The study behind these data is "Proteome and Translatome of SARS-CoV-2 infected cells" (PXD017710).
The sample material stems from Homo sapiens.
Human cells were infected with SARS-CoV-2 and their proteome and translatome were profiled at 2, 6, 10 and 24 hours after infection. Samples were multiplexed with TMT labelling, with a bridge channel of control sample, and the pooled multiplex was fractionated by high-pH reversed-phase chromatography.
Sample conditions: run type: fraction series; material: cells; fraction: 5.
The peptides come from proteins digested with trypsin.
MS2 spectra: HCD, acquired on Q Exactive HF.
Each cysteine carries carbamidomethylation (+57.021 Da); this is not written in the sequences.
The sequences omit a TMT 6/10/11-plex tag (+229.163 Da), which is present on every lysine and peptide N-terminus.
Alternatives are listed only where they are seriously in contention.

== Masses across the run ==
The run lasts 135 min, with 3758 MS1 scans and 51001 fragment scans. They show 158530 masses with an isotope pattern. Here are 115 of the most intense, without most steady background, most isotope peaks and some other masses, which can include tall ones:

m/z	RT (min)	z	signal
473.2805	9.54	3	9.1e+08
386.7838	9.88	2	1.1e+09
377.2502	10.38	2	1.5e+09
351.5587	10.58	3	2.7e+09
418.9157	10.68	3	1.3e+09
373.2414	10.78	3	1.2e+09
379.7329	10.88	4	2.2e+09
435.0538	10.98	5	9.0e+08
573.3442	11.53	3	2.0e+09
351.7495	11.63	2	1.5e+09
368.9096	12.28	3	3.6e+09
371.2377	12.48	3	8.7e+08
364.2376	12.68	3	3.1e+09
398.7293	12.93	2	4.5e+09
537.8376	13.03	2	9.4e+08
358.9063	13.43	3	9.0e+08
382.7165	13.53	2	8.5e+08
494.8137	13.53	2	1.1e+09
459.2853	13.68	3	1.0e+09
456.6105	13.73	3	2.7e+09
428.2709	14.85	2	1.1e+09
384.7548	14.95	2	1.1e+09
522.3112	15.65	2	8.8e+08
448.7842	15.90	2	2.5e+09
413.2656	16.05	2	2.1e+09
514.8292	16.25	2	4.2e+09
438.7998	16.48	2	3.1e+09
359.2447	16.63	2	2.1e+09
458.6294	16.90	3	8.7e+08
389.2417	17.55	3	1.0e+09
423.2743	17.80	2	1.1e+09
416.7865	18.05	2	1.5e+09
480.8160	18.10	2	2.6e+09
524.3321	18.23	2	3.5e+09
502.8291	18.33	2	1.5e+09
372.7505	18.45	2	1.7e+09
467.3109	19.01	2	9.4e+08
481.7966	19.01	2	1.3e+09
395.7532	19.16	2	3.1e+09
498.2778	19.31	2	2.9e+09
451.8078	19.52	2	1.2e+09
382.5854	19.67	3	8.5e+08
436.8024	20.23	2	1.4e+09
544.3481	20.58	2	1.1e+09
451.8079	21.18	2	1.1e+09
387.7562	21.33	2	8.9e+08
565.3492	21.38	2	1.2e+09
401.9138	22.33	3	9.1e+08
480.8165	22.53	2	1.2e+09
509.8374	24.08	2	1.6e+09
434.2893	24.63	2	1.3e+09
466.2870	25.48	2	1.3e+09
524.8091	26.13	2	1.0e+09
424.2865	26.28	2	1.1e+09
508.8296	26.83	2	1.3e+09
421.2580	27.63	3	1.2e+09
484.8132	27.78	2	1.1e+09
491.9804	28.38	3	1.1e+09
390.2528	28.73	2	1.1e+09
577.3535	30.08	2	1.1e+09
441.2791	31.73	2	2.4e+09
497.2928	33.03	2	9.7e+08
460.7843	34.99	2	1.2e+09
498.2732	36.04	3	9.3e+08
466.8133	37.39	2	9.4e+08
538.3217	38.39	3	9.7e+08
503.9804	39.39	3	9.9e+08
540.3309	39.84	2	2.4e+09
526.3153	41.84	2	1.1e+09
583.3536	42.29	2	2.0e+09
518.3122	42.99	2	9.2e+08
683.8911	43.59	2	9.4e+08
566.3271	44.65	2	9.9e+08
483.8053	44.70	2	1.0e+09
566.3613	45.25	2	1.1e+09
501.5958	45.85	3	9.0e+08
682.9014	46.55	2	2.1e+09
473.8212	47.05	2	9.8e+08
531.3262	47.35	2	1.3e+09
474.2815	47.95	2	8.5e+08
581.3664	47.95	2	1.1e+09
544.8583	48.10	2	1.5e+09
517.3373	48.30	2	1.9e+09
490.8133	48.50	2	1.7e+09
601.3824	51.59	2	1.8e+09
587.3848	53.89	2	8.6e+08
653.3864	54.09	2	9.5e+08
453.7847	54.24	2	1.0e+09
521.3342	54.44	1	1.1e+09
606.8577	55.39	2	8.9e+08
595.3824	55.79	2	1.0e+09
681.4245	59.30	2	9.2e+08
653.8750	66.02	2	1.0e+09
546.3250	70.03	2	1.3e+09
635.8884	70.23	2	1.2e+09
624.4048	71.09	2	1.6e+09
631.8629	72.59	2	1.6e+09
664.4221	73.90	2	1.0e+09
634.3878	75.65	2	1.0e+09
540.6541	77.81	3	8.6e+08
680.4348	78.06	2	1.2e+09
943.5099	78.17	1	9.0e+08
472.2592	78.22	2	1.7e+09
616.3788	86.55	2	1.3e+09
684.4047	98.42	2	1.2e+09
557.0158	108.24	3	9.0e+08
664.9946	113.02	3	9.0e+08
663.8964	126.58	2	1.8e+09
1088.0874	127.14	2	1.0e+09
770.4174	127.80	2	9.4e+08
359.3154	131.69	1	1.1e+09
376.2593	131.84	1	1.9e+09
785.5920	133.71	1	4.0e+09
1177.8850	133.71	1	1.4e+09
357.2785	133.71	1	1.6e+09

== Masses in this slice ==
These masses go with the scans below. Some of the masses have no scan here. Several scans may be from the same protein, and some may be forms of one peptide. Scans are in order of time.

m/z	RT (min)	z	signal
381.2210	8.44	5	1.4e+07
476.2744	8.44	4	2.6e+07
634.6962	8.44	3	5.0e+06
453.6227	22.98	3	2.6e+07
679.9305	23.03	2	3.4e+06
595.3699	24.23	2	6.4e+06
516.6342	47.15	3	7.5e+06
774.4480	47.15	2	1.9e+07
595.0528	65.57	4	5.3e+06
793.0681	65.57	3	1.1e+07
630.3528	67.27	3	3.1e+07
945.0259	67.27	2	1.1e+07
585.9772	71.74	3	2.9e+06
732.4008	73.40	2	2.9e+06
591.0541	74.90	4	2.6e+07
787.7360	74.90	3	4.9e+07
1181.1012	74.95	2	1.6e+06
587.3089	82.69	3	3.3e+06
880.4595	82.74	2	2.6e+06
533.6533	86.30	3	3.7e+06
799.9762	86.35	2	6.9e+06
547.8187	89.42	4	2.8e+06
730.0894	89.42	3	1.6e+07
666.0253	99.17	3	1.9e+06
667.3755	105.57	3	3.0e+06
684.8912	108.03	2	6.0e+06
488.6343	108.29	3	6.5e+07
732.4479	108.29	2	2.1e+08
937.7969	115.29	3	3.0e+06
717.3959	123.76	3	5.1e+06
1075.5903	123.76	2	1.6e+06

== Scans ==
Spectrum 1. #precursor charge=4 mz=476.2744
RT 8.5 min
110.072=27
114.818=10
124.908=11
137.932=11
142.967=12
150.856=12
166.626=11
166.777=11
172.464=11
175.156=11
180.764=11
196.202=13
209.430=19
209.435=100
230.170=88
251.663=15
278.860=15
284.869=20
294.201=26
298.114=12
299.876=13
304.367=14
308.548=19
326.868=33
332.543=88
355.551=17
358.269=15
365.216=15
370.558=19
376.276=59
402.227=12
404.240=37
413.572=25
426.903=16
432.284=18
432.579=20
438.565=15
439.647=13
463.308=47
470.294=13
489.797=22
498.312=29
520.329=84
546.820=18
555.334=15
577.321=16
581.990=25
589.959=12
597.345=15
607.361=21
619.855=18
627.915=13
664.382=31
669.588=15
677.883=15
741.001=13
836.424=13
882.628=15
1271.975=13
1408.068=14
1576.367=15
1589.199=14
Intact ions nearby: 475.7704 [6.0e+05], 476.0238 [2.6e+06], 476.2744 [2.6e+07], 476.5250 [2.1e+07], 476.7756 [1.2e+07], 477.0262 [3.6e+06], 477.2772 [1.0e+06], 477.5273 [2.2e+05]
Fragment annotation:
110.07: immonium H
230.17: cleaved tag
251.66: y3-H2O^2
294.20: b3^3
332.54: b4^3
370.56: b5^3
376.28: y1
413.57: b6^3
432.28: b3-NH3^2
432.58: b7^3
463.31: y2
489.80: b4-NH3^2
498.31: b4^2
520.33: y3
546.82: b5-NH3^2
555.33: b5^2
607.36: y4
619.86: b6^2
664.38: y5
Candidate sequences:
1. RKHDNEGSGSK: confident

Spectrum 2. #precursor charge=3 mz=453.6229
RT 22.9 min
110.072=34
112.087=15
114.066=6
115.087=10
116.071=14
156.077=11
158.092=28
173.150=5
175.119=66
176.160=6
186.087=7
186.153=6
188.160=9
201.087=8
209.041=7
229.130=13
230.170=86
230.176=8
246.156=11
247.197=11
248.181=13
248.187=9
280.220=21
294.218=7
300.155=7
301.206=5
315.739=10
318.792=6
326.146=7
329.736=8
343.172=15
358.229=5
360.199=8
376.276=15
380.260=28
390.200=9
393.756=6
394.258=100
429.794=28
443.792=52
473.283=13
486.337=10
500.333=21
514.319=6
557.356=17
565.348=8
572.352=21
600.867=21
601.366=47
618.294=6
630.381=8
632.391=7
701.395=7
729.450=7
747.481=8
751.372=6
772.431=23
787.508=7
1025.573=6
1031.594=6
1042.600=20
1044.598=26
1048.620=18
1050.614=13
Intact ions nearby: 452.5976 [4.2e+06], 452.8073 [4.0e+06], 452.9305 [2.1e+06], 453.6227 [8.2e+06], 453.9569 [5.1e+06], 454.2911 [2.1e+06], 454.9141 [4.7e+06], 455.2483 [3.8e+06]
Fragment annotation:
112.09: immonium R-NH3
158.09: y1-NH3
175.12: y1
229.13: y2-NH3
230.17: cleaved tag
246.16: y2
294.22: b1^2
300.16: internal AEV
329.74: b2^2
343.17: y3-NH3
360.20: y3
394.26: b3^2
443.79: b4^2
473.28: y4
500.33: b5^2
557.36: b6^2
572.35: y5
701.40: y6
772.43: y7
787.51: b3
Candidate sequences:
1. KAEVINAR: confident

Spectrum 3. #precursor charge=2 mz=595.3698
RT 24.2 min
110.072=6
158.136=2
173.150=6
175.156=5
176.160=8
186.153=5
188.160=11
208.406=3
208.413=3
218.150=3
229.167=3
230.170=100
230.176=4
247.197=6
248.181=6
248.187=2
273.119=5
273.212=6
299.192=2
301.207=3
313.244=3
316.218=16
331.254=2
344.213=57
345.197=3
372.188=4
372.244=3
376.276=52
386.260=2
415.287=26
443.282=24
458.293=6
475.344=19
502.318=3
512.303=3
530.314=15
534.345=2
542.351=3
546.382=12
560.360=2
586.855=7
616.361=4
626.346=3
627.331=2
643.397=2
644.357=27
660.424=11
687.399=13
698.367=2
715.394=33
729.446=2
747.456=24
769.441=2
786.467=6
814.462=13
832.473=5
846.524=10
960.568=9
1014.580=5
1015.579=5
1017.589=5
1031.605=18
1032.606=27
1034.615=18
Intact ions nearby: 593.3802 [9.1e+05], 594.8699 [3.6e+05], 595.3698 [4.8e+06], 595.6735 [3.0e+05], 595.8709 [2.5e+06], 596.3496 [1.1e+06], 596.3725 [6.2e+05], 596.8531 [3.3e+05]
Fragment annotation:
230.17: cleaved tag
273.12: internal SNA
316.22: a1
344.21: b1
372.19: internal VSNA
376.28: y1
415.29: a2
443.28: b2
475.34: y2
502.32: a3
512.30: b3-H2O
530.31: b3
546.38: y3
586.86: precursor-NH3^2
616.36: a4
626.35: b4-H2O
627.33: b4-NH3
643.40: y4-NH3
644.36: b4
660.42: y4
687.40: a5
698.37: b5-NH3
715.39: b5
729.45: y5-H2O
747.46: y5
786.47: a6
814.46: b6
846.52: y6
Candidate sequences:
1. NVSNAVK: confident

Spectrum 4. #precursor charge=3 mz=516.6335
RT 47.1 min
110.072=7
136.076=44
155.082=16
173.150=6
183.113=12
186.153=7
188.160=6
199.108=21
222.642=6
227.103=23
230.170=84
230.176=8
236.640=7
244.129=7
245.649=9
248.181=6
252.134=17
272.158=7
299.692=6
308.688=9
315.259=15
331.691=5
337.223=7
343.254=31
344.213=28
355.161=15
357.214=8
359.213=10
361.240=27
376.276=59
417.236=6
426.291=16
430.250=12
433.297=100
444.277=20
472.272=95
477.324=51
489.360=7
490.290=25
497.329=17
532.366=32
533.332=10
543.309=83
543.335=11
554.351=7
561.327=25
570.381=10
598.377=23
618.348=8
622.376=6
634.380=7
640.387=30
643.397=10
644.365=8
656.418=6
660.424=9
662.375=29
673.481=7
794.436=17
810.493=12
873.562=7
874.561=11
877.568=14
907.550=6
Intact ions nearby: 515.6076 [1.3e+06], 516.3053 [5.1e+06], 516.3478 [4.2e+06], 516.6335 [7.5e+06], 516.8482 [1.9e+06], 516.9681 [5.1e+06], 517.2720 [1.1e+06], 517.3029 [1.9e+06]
Fragment annotation:
199.11: internal TP
227.10: internal PE
230.17: cleaved tag
315.26: a1
343.25: b1
355.16: internal PEQ
376.28: y1
426.29: b2-CH4SO
433.30: y2
490.29: b2
497.33: b3-CH4SO
532.37: y3
533.33: a3
561.33: b3
598.38: b4-CH4SO
634.38: a4
643.40: y4-NH3
644.37: b4-H2O
660.42: y4
662.38: b4
Candidate sequences:
1. IM(ox)ATPEQVGK: confident

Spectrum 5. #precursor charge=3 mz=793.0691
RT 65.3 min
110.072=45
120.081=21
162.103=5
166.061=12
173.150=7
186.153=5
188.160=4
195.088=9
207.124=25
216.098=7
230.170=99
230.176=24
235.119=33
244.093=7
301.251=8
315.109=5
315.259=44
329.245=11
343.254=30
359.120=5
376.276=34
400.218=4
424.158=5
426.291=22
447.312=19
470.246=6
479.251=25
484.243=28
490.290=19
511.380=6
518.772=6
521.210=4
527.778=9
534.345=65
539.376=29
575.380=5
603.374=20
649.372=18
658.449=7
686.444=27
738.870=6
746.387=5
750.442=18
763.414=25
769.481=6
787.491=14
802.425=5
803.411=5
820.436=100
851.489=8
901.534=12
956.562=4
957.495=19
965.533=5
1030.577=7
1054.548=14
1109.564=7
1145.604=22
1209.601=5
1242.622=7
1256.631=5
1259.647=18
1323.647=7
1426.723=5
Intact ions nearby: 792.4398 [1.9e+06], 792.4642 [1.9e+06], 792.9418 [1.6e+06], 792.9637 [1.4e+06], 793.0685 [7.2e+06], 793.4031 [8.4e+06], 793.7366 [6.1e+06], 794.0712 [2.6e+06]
Fragment annotation:
110.07: immonium H
120.08: immonium F
195.09: internal HG
207.12: internal PH-CO
216.10: internal TN
230.17: cleaved tag
235.12: internal PH
244.09: internal NE
315.26: a1
343.25: b1
359.12: internal NED
376.28: y1
424.16: internal HGND
426.29: b2-CH4SO
447.31: y2
470.25: y7-H2O^2
479.25: y7^2
490.29: b2
518.77: y8-H2O^2
521.21: internal PHGND
527.78: y8^2
534.35: y3
539.38: b3-CH4SO
575.38: a3
603.37: b3
649.37: y4
686.44: b4-CH4SO
746.39: y5-NH3
750.44: b4
763.41: y5
787.49: b5-CH4SO
802.43: y6-H2O
803.41: y6-NH3
820.44: y6
851.49: b5
901.53: b6-CH4SO
957.50: y7
965.53: b6
1030.58: b7-CH4SO
1054.55: y8
1145.60: b8-CH4SO
1209.60: b8
1259.65: b9-CH4SO
1323.65: b9
Candidate sequences:
1. IM(ox)LFTNEDNPHGNDSAK: confident

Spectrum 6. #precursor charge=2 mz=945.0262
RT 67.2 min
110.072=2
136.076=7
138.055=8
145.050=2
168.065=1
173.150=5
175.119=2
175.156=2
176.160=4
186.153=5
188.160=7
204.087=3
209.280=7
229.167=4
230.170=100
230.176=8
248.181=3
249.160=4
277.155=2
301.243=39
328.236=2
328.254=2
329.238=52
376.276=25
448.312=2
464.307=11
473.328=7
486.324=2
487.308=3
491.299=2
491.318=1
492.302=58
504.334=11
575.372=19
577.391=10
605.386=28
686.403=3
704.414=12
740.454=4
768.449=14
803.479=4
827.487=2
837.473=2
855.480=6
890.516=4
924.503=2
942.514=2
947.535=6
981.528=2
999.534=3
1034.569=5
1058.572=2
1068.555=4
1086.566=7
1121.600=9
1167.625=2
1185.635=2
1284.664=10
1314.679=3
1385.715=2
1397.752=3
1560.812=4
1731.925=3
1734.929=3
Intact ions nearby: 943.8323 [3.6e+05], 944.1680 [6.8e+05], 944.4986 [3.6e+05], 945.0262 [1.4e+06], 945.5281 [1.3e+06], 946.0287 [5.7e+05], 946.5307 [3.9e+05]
Fragment annotation:
136.08: immonium Y
230.17: cleaved tag
249.16: internal YI-CO
277.16: internal YI
301.24: a1
329.24: b1
376.28: y1
464.31: a2
486.32: y2-H2O
487.31: y2-NH3
492.30: b2
504.33: y2
575.37: y3
577.39: a3
605.39: b3
686.40: y4-H2O
704.41: y4
740.45: a4
768.45: b4
803.48: y5
827.49: a5
837.47: b5-H2O
855.48: b5
890.52: y6
924.50: b6-H2O
942.51: b6
947.54: y7
981.53: b7-H2O
999.53: b7
1034.57: y8
1058.57: a8
1068.56: b8-H2O
1086.57: b8
1121.60: y9
1167.63: b9-H2O
1185.64: b9
1284.66: y10
1314.68: b10
1385.72: b11
1397.75: y11
1560.81: y12
Candidate sequences:
1. VYIYSSGSVEAQK: confident

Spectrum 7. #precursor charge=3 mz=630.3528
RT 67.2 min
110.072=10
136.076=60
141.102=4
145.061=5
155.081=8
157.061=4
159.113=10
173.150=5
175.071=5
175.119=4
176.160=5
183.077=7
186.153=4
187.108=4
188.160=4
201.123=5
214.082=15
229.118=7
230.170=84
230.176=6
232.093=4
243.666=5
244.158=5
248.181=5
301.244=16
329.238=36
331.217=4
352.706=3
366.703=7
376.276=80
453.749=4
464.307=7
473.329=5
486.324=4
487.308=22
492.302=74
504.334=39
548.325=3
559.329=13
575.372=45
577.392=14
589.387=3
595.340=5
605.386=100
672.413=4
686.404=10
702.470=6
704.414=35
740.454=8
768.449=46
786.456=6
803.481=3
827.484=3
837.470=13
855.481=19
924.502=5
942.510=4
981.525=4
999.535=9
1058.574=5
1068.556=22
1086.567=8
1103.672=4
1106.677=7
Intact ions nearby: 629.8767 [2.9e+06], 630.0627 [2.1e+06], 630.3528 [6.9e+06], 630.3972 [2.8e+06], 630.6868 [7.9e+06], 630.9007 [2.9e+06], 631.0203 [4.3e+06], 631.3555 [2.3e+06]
Same neutral mass as scan 6, at another charge and at about the same time. Recurring here: that scan's b6, b7, b8, y1, y2, y3, y4 and y5.
Fragment annotation:
136.08: immonium Y
145.06: internal SG
157.06: internal SS-H2O
159.11: internal SV-CO
175.07: internal SS
187.11: internal SV
201.12: internal VE-CO
214.08: internal SSG-H2O
229.12: internal VE
230.17: cleaved tag
232.09: internal SSG
244.16: y2-NH3^2
301.24: a1
329.24: b1
376.28: y1
464.31: a2
486.32: y2-H2O
487.31: y2-NH3
492.30: b2
504.33: y2
575.37: y3
577.39: a3
605.39: b3
686.40: y4-H2O
704.41: y4
740.45: a4
768.45: b4
786.46: y5-NH3
803.48: y5
827.48: a5
837.47: b5-H2O
855.48: b5
924.50: b6-H2O
942.51: b6
981.53: b7-H2O
999.54: b7
1058.57: a8
1068.56: b8-H2O
1086.57: b8
Candidate sequences:
1. VYIYSSGSVEAQK: confident

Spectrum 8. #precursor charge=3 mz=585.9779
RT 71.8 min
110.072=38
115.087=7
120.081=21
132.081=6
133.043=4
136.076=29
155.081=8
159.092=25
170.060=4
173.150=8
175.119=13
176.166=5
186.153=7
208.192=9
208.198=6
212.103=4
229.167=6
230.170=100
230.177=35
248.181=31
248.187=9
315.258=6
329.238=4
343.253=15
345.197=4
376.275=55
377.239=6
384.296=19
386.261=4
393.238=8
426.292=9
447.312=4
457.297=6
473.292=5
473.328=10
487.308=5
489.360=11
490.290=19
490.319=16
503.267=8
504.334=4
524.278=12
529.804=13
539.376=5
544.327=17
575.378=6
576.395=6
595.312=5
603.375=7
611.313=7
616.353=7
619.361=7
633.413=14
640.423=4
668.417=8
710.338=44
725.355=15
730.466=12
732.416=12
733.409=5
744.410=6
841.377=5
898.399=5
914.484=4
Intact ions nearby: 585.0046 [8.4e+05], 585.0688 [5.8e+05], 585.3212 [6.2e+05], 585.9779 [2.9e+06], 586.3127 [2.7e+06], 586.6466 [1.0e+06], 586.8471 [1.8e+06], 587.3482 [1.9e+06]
Fragment annotation:
136.08: immonium Y
230.17: cleaved tag
376.28: y1
489.36: y2
524.28: b2
576.40: y3
595.31: b3
633.41: y4
710.34: b4
730.47: y5
841.38: b5
898.40: b6
Candidate sequences:
1. YMADMGQPGSLK: confident

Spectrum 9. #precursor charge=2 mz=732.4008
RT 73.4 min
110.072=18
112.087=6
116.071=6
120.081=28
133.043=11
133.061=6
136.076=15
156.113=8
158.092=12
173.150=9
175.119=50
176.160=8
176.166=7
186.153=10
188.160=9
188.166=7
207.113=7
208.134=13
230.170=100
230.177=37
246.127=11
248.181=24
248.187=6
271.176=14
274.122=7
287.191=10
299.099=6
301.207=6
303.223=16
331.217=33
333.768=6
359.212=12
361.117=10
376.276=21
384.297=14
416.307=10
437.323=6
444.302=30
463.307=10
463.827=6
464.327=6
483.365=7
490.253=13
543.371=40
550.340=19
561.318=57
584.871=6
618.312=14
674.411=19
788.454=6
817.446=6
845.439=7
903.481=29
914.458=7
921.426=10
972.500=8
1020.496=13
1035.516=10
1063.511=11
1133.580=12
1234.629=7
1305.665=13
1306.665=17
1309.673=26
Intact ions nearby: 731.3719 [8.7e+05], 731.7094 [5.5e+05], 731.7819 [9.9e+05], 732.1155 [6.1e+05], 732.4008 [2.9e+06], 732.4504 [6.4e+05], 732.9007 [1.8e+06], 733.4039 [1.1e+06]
Fragment annotation:
112.09: immonium R-NH3
133.04: immonium C(cam)
158.09: y1-NH3
175.12: y1
230.17: cleaved tag
271.18: y2-NH3
303.22: a1
331.22: b1
361.12: internal MND
416.31: a2
444.30: b2
543.37: b3
561.32: y4
674.41: b4
788.45: b5
903.48: b6
921.43: y7
1020.50: y8
1035.52: a7
1063.51: b7
1133.58: y9
Candidate sequences:
1. TIVMNDCIIR: confident

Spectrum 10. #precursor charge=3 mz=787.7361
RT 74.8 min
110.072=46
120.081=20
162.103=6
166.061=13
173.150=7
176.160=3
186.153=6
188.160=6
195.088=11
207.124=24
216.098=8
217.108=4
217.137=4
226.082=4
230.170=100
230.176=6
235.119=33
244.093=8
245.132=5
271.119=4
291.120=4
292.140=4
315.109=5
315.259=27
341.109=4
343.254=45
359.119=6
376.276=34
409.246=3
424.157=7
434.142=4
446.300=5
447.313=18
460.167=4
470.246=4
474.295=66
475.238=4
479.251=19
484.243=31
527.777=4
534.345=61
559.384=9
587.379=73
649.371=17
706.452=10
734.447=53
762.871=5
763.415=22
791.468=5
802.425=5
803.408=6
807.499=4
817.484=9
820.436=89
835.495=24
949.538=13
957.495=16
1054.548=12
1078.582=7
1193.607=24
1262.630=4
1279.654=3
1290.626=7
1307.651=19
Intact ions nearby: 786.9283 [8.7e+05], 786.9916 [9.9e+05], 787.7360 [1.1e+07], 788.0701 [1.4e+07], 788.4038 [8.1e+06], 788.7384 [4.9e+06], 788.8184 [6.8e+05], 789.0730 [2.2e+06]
Compared with scan 5, the neutral mass is about 16.00 Da lighter. The peaks in common include that scan's y3, y4, y5, y6, y7, y7^2, y8 and y8^2. Moved by the same mass: scan 5's b2 to 474.30, b3 to 587.38, b4 to 734.45, b5 to 835.50, b6 to 949.54.
Fragment annotation:
110.07: immonium H
120.08: immonium F
195.09: internal HG
207.12: internal PH-CO
216.10: internal TN
217.14: internal ML-CO
226.08: internal NE-H2O
230.17: cleaved tag
235.12: internal PH
244.09: internal NE
245.13: internal ML
292.14: internal PHG
315.26: a1
341.11: internal NED-H2O
343.25: b1
359.12: internal NED
376.28: y1
424.16: internal HGND
446.30: a2
447.31: y2
460.17: internal TNED
470.25: y7-H2O^2
474.30: b2
479.25: y7^2
527.78: y8^2
534.35: y3
559.38: a3
587.38: b3
649.37: y4
706.45: a4
734.45: b4
762.87: b11-NH3^2
763.42: y5
802.43: y6-H2O
803.41: y6-NH3
807.50: a5
817.48: b5-H2O
820.44: y6
835.50: b5
949.54: b6
957.50: y7
1054.55: y8
1078.58: b7
1193.61: b8
1279.65: a9
1290.63: b9-NH3
1307.65: b9
Candidate sequences:
1. IMLFTNEDNPHGNDSAK: confident

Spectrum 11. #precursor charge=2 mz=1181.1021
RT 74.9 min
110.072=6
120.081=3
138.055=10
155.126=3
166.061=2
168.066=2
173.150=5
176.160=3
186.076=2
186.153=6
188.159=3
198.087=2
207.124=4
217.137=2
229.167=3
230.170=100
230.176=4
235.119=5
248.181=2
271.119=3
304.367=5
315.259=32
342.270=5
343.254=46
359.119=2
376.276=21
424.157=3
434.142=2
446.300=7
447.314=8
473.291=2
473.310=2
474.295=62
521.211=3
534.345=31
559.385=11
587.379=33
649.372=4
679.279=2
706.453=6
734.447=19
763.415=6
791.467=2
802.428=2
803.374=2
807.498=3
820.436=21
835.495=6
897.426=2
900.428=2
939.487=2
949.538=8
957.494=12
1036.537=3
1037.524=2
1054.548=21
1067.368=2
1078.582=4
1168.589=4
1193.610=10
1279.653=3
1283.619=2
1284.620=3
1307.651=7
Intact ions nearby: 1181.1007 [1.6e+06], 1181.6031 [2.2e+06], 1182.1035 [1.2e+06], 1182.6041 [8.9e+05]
The same neutral mass as scan 10, in a different charge state and at about the same time. Shared peaks include that scan's y1, y2, y3, y4, y5, y6, y7 and y8.
Fragment annotation:
110.07: immonium H
120.08: immonium F
207.12: internal PH-CO
230.17: cleaved tag
235.12: internal PH
315.26: a1
343.25: b1
359.12: internal NED
376.28: y1
424.16: internal HGND
446.30: a2
447.31: y2
474.30: b2
521.21: internal PHGND
534.35: y3
559.39: a3
587.38: b3
649.37: y4
706.45: a4
734.45: b4
763.42: y5
802.43: y6-H2O
807.50: a5
820.44: y6
835.50: b5
939.49: y7-H2O
949.54: b6
957.49: y7
1036.54: y8-H2O
1037.52: y8-NH3
1054.55: y8
1078.58: b7
1168.59: y9
1193.61: b8
1279.65: a9
1283.62: y10
1284.62: y10 M+1
1307.65: b9
Candidate sequences:
1. IMLFTNEDNPHGNDSAK: confident

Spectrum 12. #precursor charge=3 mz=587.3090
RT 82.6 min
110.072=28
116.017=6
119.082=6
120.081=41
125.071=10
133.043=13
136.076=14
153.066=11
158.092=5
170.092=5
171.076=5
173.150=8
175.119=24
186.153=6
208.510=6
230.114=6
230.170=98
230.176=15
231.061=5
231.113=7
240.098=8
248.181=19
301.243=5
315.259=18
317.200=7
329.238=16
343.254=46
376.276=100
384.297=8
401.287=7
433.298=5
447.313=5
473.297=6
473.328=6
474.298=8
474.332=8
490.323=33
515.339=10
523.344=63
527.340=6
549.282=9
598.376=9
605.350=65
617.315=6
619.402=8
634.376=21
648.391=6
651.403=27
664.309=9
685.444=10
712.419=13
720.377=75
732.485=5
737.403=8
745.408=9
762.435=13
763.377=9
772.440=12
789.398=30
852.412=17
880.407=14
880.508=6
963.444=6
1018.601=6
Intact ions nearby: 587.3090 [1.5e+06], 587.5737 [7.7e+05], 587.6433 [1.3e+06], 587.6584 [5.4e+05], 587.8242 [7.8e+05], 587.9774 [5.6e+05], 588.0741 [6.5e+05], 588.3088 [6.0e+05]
Fragment annotation:
120.08: immonium F
133.04: immonium C(cam)
230.11: internal TQ
230.17: cleaved tag
231.06: internal DD
315.26: a1
343.25: b1
376.28: y1
490.32: b2
523.34: y2
605.35: b3
634.38: y3-NH3
651.40: y3
720.38: b4
762.44: y4-NH3
852.41: a5
880.41: b5
880.51: y5
963.44: b6-H2O
Candidate sequences:
1. LFDDCTQQFK: confident

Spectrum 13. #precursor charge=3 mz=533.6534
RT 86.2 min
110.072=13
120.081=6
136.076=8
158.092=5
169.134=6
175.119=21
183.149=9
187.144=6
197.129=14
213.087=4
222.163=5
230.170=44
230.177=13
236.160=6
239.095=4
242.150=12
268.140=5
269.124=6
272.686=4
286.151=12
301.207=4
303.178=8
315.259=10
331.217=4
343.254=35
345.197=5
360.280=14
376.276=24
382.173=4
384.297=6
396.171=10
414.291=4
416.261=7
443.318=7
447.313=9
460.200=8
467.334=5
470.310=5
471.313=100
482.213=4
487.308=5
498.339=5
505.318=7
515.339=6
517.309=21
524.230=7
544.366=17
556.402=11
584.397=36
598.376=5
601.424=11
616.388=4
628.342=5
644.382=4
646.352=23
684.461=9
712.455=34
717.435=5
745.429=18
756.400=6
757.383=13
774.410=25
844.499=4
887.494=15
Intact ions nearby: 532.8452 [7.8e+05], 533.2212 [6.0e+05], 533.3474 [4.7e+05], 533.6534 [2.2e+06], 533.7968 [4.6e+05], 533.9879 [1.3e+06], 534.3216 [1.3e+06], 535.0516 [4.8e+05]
Fragment annotation:
158.09: y1-NH3
175.12: y1
230.17: cleaved tag
242.15: internal QL
286.15: y2-NH3
303.18: y2
315.26: a1
343.25: b1
416.26: y3
443.32: a2
471.31: b2
517.31: y4
556.40: a3
584.40: b3
628.34: y5-H2O
646.35: y5
684.46: a4
712.46: b4
756.40: y6-H2O
757.38: y6-NH3
774.41: y6
887.49: y7
Candidate sequences:
1. IQLQIQETLQR: confident

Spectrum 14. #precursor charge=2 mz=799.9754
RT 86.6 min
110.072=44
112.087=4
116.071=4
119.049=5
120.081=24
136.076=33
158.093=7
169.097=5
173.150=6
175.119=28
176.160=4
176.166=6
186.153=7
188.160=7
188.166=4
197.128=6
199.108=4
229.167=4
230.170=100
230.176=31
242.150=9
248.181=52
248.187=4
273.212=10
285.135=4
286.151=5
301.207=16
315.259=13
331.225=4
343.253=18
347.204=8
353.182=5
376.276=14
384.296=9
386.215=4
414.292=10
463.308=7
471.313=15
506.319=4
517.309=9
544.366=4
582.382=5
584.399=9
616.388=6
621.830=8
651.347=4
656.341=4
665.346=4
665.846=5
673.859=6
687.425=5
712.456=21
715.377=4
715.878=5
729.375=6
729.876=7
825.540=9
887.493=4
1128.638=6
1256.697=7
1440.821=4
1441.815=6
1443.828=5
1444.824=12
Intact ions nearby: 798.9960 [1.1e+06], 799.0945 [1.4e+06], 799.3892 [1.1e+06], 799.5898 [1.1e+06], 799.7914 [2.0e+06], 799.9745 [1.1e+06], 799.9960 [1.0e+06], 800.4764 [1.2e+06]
The same neutral mass as scan 13, at another charge and at about the same time. The peaks in common include scan 13's b1, b2, b3, b4, y1, y4 and y7.
Fragment annotation:
112.09: immonium R-NH3
158.09: y1-NH3
175.12: y1
230.17: cleaved tag
286.15: y2-NH3
315.26: a1
343.25: b1
471.31: b2
517.31: y4
584.40: b3
712.46: b4
825.54: b5
887.49: y7
1128.64: y9
1256.70: y10
Candidate sequences:
1. IQLQIQETLQR: confident

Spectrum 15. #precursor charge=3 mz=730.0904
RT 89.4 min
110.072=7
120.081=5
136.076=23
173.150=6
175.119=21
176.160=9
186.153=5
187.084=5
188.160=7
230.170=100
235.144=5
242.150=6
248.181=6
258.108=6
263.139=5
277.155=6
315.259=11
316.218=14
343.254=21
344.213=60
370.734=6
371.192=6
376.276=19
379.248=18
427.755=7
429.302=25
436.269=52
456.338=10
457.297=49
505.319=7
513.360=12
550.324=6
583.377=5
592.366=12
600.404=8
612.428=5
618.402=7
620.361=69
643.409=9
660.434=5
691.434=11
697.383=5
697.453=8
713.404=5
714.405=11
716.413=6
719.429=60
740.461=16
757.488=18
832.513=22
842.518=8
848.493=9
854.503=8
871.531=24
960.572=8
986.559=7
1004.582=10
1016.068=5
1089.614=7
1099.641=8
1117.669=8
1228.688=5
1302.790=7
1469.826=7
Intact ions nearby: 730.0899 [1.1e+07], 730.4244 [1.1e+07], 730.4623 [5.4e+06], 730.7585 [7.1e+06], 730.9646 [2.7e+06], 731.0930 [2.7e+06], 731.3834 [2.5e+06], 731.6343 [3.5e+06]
Fragment annotation:
136.08: immonium Y
175.12: y1
230.17: cleaved tag
235.14: internal YV-CO
242.15: internal LQ
258.11: internal QE
263.14: internal YV
277.16: internal IY
316.22: a1
344.21: b1
370.73: y5-NH3^2
371.19: internal LQE
379.25: y5^2
427.76: y6-NH3^2
429.30: a2
436.27: y6^2
457.30: b2
550.32: y8^2
583.38: internal PGAK
592.37: a3
620.36: b3
643.41: y4-NH3
660.43: y4
691.43: a4
719.43: b4
740.46: y5-NH3
757.49: y5
832.51: b5
854.50: y6-NH3
871.53: y6
960.57: b6
986.56: y7
1089.61: b7
1099.64: y8
1228.69: y9
1469.83: y11
Candidate sequences:
1. NIYVLQELDNPGAKR: confident

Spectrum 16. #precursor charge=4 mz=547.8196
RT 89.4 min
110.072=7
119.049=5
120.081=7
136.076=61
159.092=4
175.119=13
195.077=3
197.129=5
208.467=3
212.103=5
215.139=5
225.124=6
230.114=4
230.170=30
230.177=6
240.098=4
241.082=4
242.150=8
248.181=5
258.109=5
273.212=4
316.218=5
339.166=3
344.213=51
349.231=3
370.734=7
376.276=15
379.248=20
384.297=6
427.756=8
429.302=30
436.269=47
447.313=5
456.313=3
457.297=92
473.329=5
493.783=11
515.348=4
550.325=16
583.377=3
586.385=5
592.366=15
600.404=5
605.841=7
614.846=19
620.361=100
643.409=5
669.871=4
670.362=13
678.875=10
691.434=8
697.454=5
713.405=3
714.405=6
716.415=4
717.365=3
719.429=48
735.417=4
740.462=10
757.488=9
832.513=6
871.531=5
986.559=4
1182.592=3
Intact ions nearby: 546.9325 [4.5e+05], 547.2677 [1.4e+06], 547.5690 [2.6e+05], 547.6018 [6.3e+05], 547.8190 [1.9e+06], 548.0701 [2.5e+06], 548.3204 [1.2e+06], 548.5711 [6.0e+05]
Same neutral mass as scan 15, in a different charge state and at about the same time. Shared peaks include that scan's b5, y1, y5, y5^2, y6, y6^2, y7 and y8^2.
Fragment annotation:
136.08: immonium Y
175.12: y1
212.10: internal NP
230.11: internal QE-CO
230.17: cleaved tag
240.10: internal QE-H2O
242.15: internal LQ
258.11: internal QE
316.22: a1
344.21: b1
370.73: y5-NH3^2
379.25: y5^2
427.76: y6-NH3^2
429.30: a2
436.27: y6^2
457.30: b2
493.78: y7^2
515.35: y2-NH3
550.33: y8^2
583.38: internal PGAK
586.39: y3-NH3
592.37: a3
605.84: y9-H2O^2
614.85: y9^2
620.36: b3
643.41: y4-NH3
669.87: y10-H2O^2
670.36: y10-NH3^2
678.88: y10^2
691.43: a4
719.43: b4
735.42: y11^2
740.46: y5-NH3
757.49: y5
832.51: b5
871.53: y6
986.56: y7
Candidate sequences:
1. NIYVLQELDNPGAKR: confident

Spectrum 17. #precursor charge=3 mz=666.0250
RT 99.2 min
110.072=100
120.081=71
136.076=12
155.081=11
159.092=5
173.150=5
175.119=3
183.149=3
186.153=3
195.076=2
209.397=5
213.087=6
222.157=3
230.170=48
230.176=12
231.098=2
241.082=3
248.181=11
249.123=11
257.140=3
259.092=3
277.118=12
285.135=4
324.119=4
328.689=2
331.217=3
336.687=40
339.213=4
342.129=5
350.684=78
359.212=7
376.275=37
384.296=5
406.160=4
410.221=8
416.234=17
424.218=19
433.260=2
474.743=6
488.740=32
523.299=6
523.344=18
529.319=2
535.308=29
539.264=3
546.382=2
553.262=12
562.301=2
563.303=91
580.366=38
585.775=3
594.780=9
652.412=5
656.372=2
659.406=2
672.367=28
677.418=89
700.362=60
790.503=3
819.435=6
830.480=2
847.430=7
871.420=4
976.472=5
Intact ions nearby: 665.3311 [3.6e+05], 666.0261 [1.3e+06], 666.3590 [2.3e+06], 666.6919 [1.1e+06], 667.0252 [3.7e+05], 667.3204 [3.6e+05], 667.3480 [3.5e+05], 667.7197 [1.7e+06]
Fragment annotation:
110.07: immonium H
120.08: immonium F
155.08: internal PG
213.09: internal ET-H2O
230.17: cleaved tag
231.10: internal ET
241.08: internal EE-H2O
249.12: internal FE-CO
257.14: internal FH-CO
259.09: internal EE
277.12: internal FE
285.14: internal FH
331.22: a1
339.21: y4^2
350.68: b4^2
359.21: b1
376.28: y1
406.16: internal FEE
416.23: b2
424.22: b5^2
488.74: b6^2
523.34: y2
535.31: a3
553.26: b7^2
563.30: b3
580.37: y3
594.78: b8-H2O^2
659.41: y4-H2O
672.37: a4
677.42: y4
700.36: b4
790.50: y5
819.44: y12^2
847.43: b5
976.47: b6
Candidate sequences:
1. EGFHFEETLPGFK: confident

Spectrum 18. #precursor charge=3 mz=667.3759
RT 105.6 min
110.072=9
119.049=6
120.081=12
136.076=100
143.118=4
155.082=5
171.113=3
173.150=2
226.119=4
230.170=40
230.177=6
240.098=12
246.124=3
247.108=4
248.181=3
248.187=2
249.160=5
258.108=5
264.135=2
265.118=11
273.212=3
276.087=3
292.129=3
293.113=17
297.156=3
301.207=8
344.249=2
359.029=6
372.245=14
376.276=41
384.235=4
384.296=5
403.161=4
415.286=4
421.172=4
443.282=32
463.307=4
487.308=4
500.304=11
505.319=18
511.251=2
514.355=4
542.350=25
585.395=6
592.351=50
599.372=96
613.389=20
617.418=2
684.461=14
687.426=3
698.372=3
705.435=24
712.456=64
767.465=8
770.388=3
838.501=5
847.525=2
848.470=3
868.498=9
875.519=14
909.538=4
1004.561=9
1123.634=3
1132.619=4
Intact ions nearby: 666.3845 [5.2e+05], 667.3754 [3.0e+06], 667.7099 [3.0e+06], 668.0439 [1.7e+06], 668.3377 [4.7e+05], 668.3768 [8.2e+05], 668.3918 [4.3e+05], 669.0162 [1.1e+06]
Fragment annotation:
136.08: immonium Y
143.12: internal AV-CO
171.11: internal AV
230.17: cleaved tag
240.10: internal EQ-H2O
258.11: internal EQ
264.14: internal QY-CO
265.12: internal YE-CO
273.21: a1
292.13: internal QY
293.11: internal YE
301.21: b1
344.25: a2
372.25: b2
376.28: y1
403.16: internal YEQ-H2O
415.29: a3
421.17: internal YEQ
443.28: b3
487.31: y2-H2O
505.32: y2
514.36: a4
542.35: b4
592.35: y3
599.37: b5
684.46: a6
687.43: y4-H2O
705.44: y4
712.46: b6
847.53: a7
868.50: y5
875.52: b7
1004.56: b8
1132.62: b9
Candidate sequences:
1. AAAVGIYEQYLSEK: confident

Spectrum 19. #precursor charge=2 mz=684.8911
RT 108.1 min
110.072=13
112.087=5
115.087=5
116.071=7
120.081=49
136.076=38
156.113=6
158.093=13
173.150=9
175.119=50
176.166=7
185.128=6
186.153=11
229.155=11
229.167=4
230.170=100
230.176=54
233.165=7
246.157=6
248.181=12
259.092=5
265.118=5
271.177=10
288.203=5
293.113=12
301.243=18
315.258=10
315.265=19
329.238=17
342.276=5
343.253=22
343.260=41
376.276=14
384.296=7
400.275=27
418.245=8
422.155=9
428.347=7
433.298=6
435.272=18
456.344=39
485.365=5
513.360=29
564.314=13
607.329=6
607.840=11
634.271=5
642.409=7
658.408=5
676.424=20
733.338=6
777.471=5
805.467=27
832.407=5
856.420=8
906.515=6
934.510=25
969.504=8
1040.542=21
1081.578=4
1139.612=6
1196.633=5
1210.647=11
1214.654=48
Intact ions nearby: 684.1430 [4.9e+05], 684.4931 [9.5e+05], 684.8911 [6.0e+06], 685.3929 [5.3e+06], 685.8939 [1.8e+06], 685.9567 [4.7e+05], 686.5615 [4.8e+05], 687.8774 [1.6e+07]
Fragment annotation:
112.09: immonium R-NH3
120.08: immonium F
136.08: immonium Y
158.09: y1-NH3
175.12: y1
185.13: internal AI
230.17: cleaved tag
259.09: internal EE
265.12: internal YE-CO
271.18: y2-NH3
288.20: y2
293.11: internal YE
301.24: a1
329.24: b1
400.28: b2
418.25: y3-NH3
422.16: internal YEE
435.27: y3
485.37: a3
513.36: b3
564.31: y4
658.41: b4-H2O
676.42: b4
777.47: a5
805.47: b5
856.42: y6
906.52: a6
934.51: b6
969.50: y7
1040.54: y8
1081.58: b7
Candidate sequences:
1. VAIYEEFLR: confident

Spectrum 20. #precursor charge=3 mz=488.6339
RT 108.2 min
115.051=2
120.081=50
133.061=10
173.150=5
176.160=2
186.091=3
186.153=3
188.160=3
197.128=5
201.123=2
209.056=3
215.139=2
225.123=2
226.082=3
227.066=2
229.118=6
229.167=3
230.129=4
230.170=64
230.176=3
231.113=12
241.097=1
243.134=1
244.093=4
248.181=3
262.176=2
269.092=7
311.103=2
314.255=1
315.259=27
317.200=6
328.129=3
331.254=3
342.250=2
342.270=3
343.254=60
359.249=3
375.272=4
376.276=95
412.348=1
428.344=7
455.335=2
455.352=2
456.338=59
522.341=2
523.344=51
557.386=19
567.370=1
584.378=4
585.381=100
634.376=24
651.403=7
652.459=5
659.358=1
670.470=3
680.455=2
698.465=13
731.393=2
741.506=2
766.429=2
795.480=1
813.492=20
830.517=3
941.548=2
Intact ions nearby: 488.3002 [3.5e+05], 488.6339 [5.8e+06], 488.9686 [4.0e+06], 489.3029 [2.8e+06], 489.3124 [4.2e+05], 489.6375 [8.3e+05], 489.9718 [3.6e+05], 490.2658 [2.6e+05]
Fragment annotation:
120.08: immonium F
201.12: internal LD-CO
215.14: internal LE-CO
225.12: internal LE-H2O
229.12: internal LD
230.17: cleaved tag
243.13: internal LE
244.09: internal DQ
262.18: y2^2
315.26: a1
343.25: b1
359.25: y1-NH3
376.28: y1
428.34: a2
456.34: b2
523.34: y2
557.39: a3
567.37: b3-H2O
585.38: b3
634.38: y3-NH3
651.40: y3
670.47: a4
680.46: b4-H2O
698.47: b4
766.43: y4
795.48: b5-H2O
813.49: b5
941.55: b6
Candidate sequences:
1. ILELDQFK: confident

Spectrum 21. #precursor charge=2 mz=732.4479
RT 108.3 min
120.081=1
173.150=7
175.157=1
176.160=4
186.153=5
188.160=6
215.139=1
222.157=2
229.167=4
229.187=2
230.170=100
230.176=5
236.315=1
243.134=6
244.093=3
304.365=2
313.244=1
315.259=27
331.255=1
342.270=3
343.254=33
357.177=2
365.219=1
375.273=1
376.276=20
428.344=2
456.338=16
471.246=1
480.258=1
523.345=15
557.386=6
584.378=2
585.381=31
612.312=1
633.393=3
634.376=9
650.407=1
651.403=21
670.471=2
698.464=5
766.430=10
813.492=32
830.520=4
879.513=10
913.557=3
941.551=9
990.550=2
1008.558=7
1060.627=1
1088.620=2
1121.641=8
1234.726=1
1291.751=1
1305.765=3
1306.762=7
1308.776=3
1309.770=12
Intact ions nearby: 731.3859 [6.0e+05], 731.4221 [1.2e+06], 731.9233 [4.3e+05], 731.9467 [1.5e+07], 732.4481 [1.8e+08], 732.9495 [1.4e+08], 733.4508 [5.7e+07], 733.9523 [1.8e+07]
The same neutral mass as scan 20, at another charge and at about the same time. Recurring here: scan 20's b3, b4, b5, b6, y1, y2, y3 and y4.
Fragment annotation:
120.08: immonium F
215.14: internal LE-CO
230.17: cleaved tag
243.13: internal LE
244.09: internal DQ
315.26: a1
343.25: b1
357.18: internal LDQ
376.28: y1
428.34: a2
456.34: b2
471.25: internal LELD
523.35: y2
557.39: a3
585.38: b3
633.39: y3-H2O
634.38: y3-NH3
651.40: y3
670.47: a4
698.46: b4
766.43: y4
813.49: b5
879.51: y5
913.56: a6
941.55: b6
990.55: y6-H2O
1008.56: y6
1060.63: a7
1088.62: b7
1121.64: y7
Candidate sequences:
1. ILELDQFK: confident

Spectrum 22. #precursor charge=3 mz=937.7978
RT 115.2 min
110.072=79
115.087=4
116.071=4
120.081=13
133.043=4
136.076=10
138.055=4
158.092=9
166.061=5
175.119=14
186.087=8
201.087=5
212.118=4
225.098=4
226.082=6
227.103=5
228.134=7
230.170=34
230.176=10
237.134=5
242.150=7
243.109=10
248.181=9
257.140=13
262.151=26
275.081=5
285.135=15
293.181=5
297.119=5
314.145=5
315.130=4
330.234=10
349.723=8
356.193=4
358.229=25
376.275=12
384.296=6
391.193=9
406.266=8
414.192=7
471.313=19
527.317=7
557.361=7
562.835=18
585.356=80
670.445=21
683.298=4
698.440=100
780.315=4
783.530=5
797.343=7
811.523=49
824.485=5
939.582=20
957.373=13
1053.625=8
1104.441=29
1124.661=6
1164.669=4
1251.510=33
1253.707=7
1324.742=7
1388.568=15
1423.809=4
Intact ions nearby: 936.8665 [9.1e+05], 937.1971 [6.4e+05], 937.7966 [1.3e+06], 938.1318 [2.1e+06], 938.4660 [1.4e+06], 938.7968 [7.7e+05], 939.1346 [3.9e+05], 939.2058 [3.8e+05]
Fragment annotation:
110.07: immonium H
120.08: immonium F
133.04: immonium C(cam)
136.08: immonium Y
158.09: y1-NH3
175.12: y1
186.09: internal NA
201.09: internal AE
228.13: internal LN
230.17: cleaved tag
237.13: internal VH
242.15: internal IQ
243.11: internal QN
257.14: internal HF-CO
262.15: y2
275.08: internal CN
285.14: internal HF
297.12: internal NAE-H2O
314.15: internal QNA
315.13: internal NAE
330.23: a1
356.19: internal IQN
358.23: b1
391.19: y3
471.31: b2
557.36: a3
585.36: b3
670.45: a4
683.30: y5
698.44: b4
780.32: y6-NH3
783.53: a5
797.34: y6
811.52: b5
939.58: b6
957.37: y7
1053.63: b7
1104.44: y8
1124.66: b8
1251.51: y9
1253.71: b9
1324.74: b10
1388.57: y10
1423.81: b11
Candidate sequences:
1. QLNIIQNAEAVHFFCNYEESR: confident

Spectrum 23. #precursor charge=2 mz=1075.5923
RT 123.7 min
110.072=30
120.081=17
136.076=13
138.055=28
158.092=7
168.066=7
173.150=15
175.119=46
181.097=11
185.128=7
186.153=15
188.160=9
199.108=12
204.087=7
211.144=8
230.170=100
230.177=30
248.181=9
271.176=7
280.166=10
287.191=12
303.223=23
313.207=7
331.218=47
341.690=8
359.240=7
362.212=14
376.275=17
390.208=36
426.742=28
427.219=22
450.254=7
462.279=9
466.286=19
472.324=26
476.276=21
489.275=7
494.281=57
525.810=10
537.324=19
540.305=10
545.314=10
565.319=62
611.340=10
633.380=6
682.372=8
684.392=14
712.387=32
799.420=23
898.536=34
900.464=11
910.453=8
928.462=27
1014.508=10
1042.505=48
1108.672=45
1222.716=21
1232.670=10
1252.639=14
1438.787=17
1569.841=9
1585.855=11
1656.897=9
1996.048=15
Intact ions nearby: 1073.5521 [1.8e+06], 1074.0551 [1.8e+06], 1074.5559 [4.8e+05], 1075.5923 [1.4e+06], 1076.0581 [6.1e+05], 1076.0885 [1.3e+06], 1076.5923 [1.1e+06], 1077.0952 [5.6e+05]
Fragment annotation:
120.08: immonium F
136.08: immonium Y
158.09: y1-NH3
175.12: y1
181.10: internal PT-H2O
185.13: internal IA
199.11: internal PT
211.14: internal PL
230.17: cleaved tag
271.18: y2-NH3
303.22: a1
331.22: b1
359.24: y3
427.22: internal PTVE
466.29: a2
472.32: y4
494.28: b2
537.32: a3
540.31: internal PTVEI
565.32: b3
611.34: internal PTVEIA
684.39: a4
712.39: b4
799.42: b5
898.54: y8
900.46: a6
910.45: b6-H2O
928.46: b6
1014.51: a7
1042.51: b7
1108.67: y10
1222.72: y11
1252.64: b9
1438.79: y13
1585.86: y14
1656.90: y15
Candidate sequences:
1. TYAFSENPLPTVEIAIR: confident

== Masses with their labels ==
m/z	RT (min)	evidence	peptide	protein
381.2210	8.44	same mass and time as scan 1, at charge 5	RKHDNEGSGSK	XRCC6
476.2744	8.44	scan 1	RKHDNEGSGSK	XRCC6
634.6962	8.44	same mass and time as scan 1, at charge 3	RKHDNEGSGSK	XRCC6
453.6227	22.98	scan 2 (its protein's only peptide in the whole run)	KAEVINAR	GGT1 (or a close relative) (rests on one peptide)
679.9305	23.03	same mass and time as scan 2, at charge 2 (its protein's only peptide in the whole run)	KAEVINAR	GGT1 (or a close relative) (rests on one peptide)
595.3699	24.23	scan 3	NVSNAVK	SNX13
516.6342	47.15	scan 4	IM(ox)ATPEQVGK	XRCC6
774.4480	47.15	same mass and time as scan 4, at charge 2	IM(ox)ATPEQVGK	XRCC6
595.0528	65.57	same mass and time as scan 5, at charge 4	IM(ox)LFTNEDNPHGNDSAK	XRCC6
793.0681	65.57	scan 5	IM(ox)LFTNEDNPHGNDSAK	XRCC6
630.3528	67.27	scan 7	VYIYSSGSVEAQK	ENOPH1
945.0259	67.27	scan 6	VYIYSSGSVEAQK	ENOPH1
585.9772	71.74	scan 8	YMADMGQPGSLK	MUC16
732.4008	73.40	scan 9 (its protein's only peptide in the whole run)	TIVMNDCIIR	DCTN5 (rests on one peptide)
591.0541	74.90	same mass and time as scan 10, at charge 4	IMLFTNEDNPHGNDSAK	XRCC6
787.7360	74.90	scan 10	IMLFTNEDNPHGNDSAK	XRCC6
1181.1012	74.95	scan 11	IMLFTNEDNPHGNDSAK	XRCC6
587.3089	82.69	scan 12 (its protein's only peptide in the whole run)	LFDDCTQQFK	PPP2R5C (or a close relative) (rests on one peptide)
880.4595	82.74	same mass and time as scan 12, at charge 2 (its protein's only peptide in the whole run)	LFDDCTQQFK	PPP2R5C (or a close relative) (rests on one peptide)
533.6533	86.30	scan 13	IQLQIQETLQR	NUP155
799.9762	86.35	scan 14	IQLQIQETLQR	NUP155
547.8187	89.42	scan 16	NIYVLQELDNPGAKR	XRCC6
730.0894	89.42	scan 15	NIYVLQELDNPGAKR	XRCC6
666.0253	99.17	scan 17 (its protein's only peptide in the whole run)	EGFHFEETLPGFK	PGM2L1 (rests on one peptide)
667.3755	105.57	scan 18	AAAVGIYEQYLSEK	SNX13
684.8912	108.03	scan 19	VAIYEEFLR	MUC16
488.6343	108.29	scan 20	ILELDQFK	XRCC6
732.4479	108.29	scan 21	ILELDQFK	XRCC6
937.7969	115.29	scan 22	QLNIIQNAEAVHFFCNYEESR	ABAT
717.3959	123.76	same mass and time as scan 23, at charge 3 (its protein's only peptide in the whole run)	TYAFSENPLPTVEIAIR	SMARCB1 (rests on one peptide)
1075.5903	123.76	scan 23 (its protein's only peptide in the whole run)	TYAFSENPLPTVEIAIR	SMARCB1 (rests on one peptide)

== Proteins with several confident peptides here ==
- Scans 1, 4, 5, 10, 11, 15, 16, 20 and 21: 5 peptides of X-ray repair cross-complementing protein 6 (XRCC6, P12956). These scans cover residues 101-123, 166-182, 452-461 and 543-553 of its 609 residues.
- Scans 3 and 18: 2 peptides of Sorting nexin-13 (SNX13, Q9Y5W8). These scans cover residues 440-453 and 713-719 of its 968 residues.
- Scans 8 and 19: 2 peptides of Mucin-16 (MUC16, Q8WXI7). These scans cover residues 13937-13948 and 14405-14413 of its 14507 residues.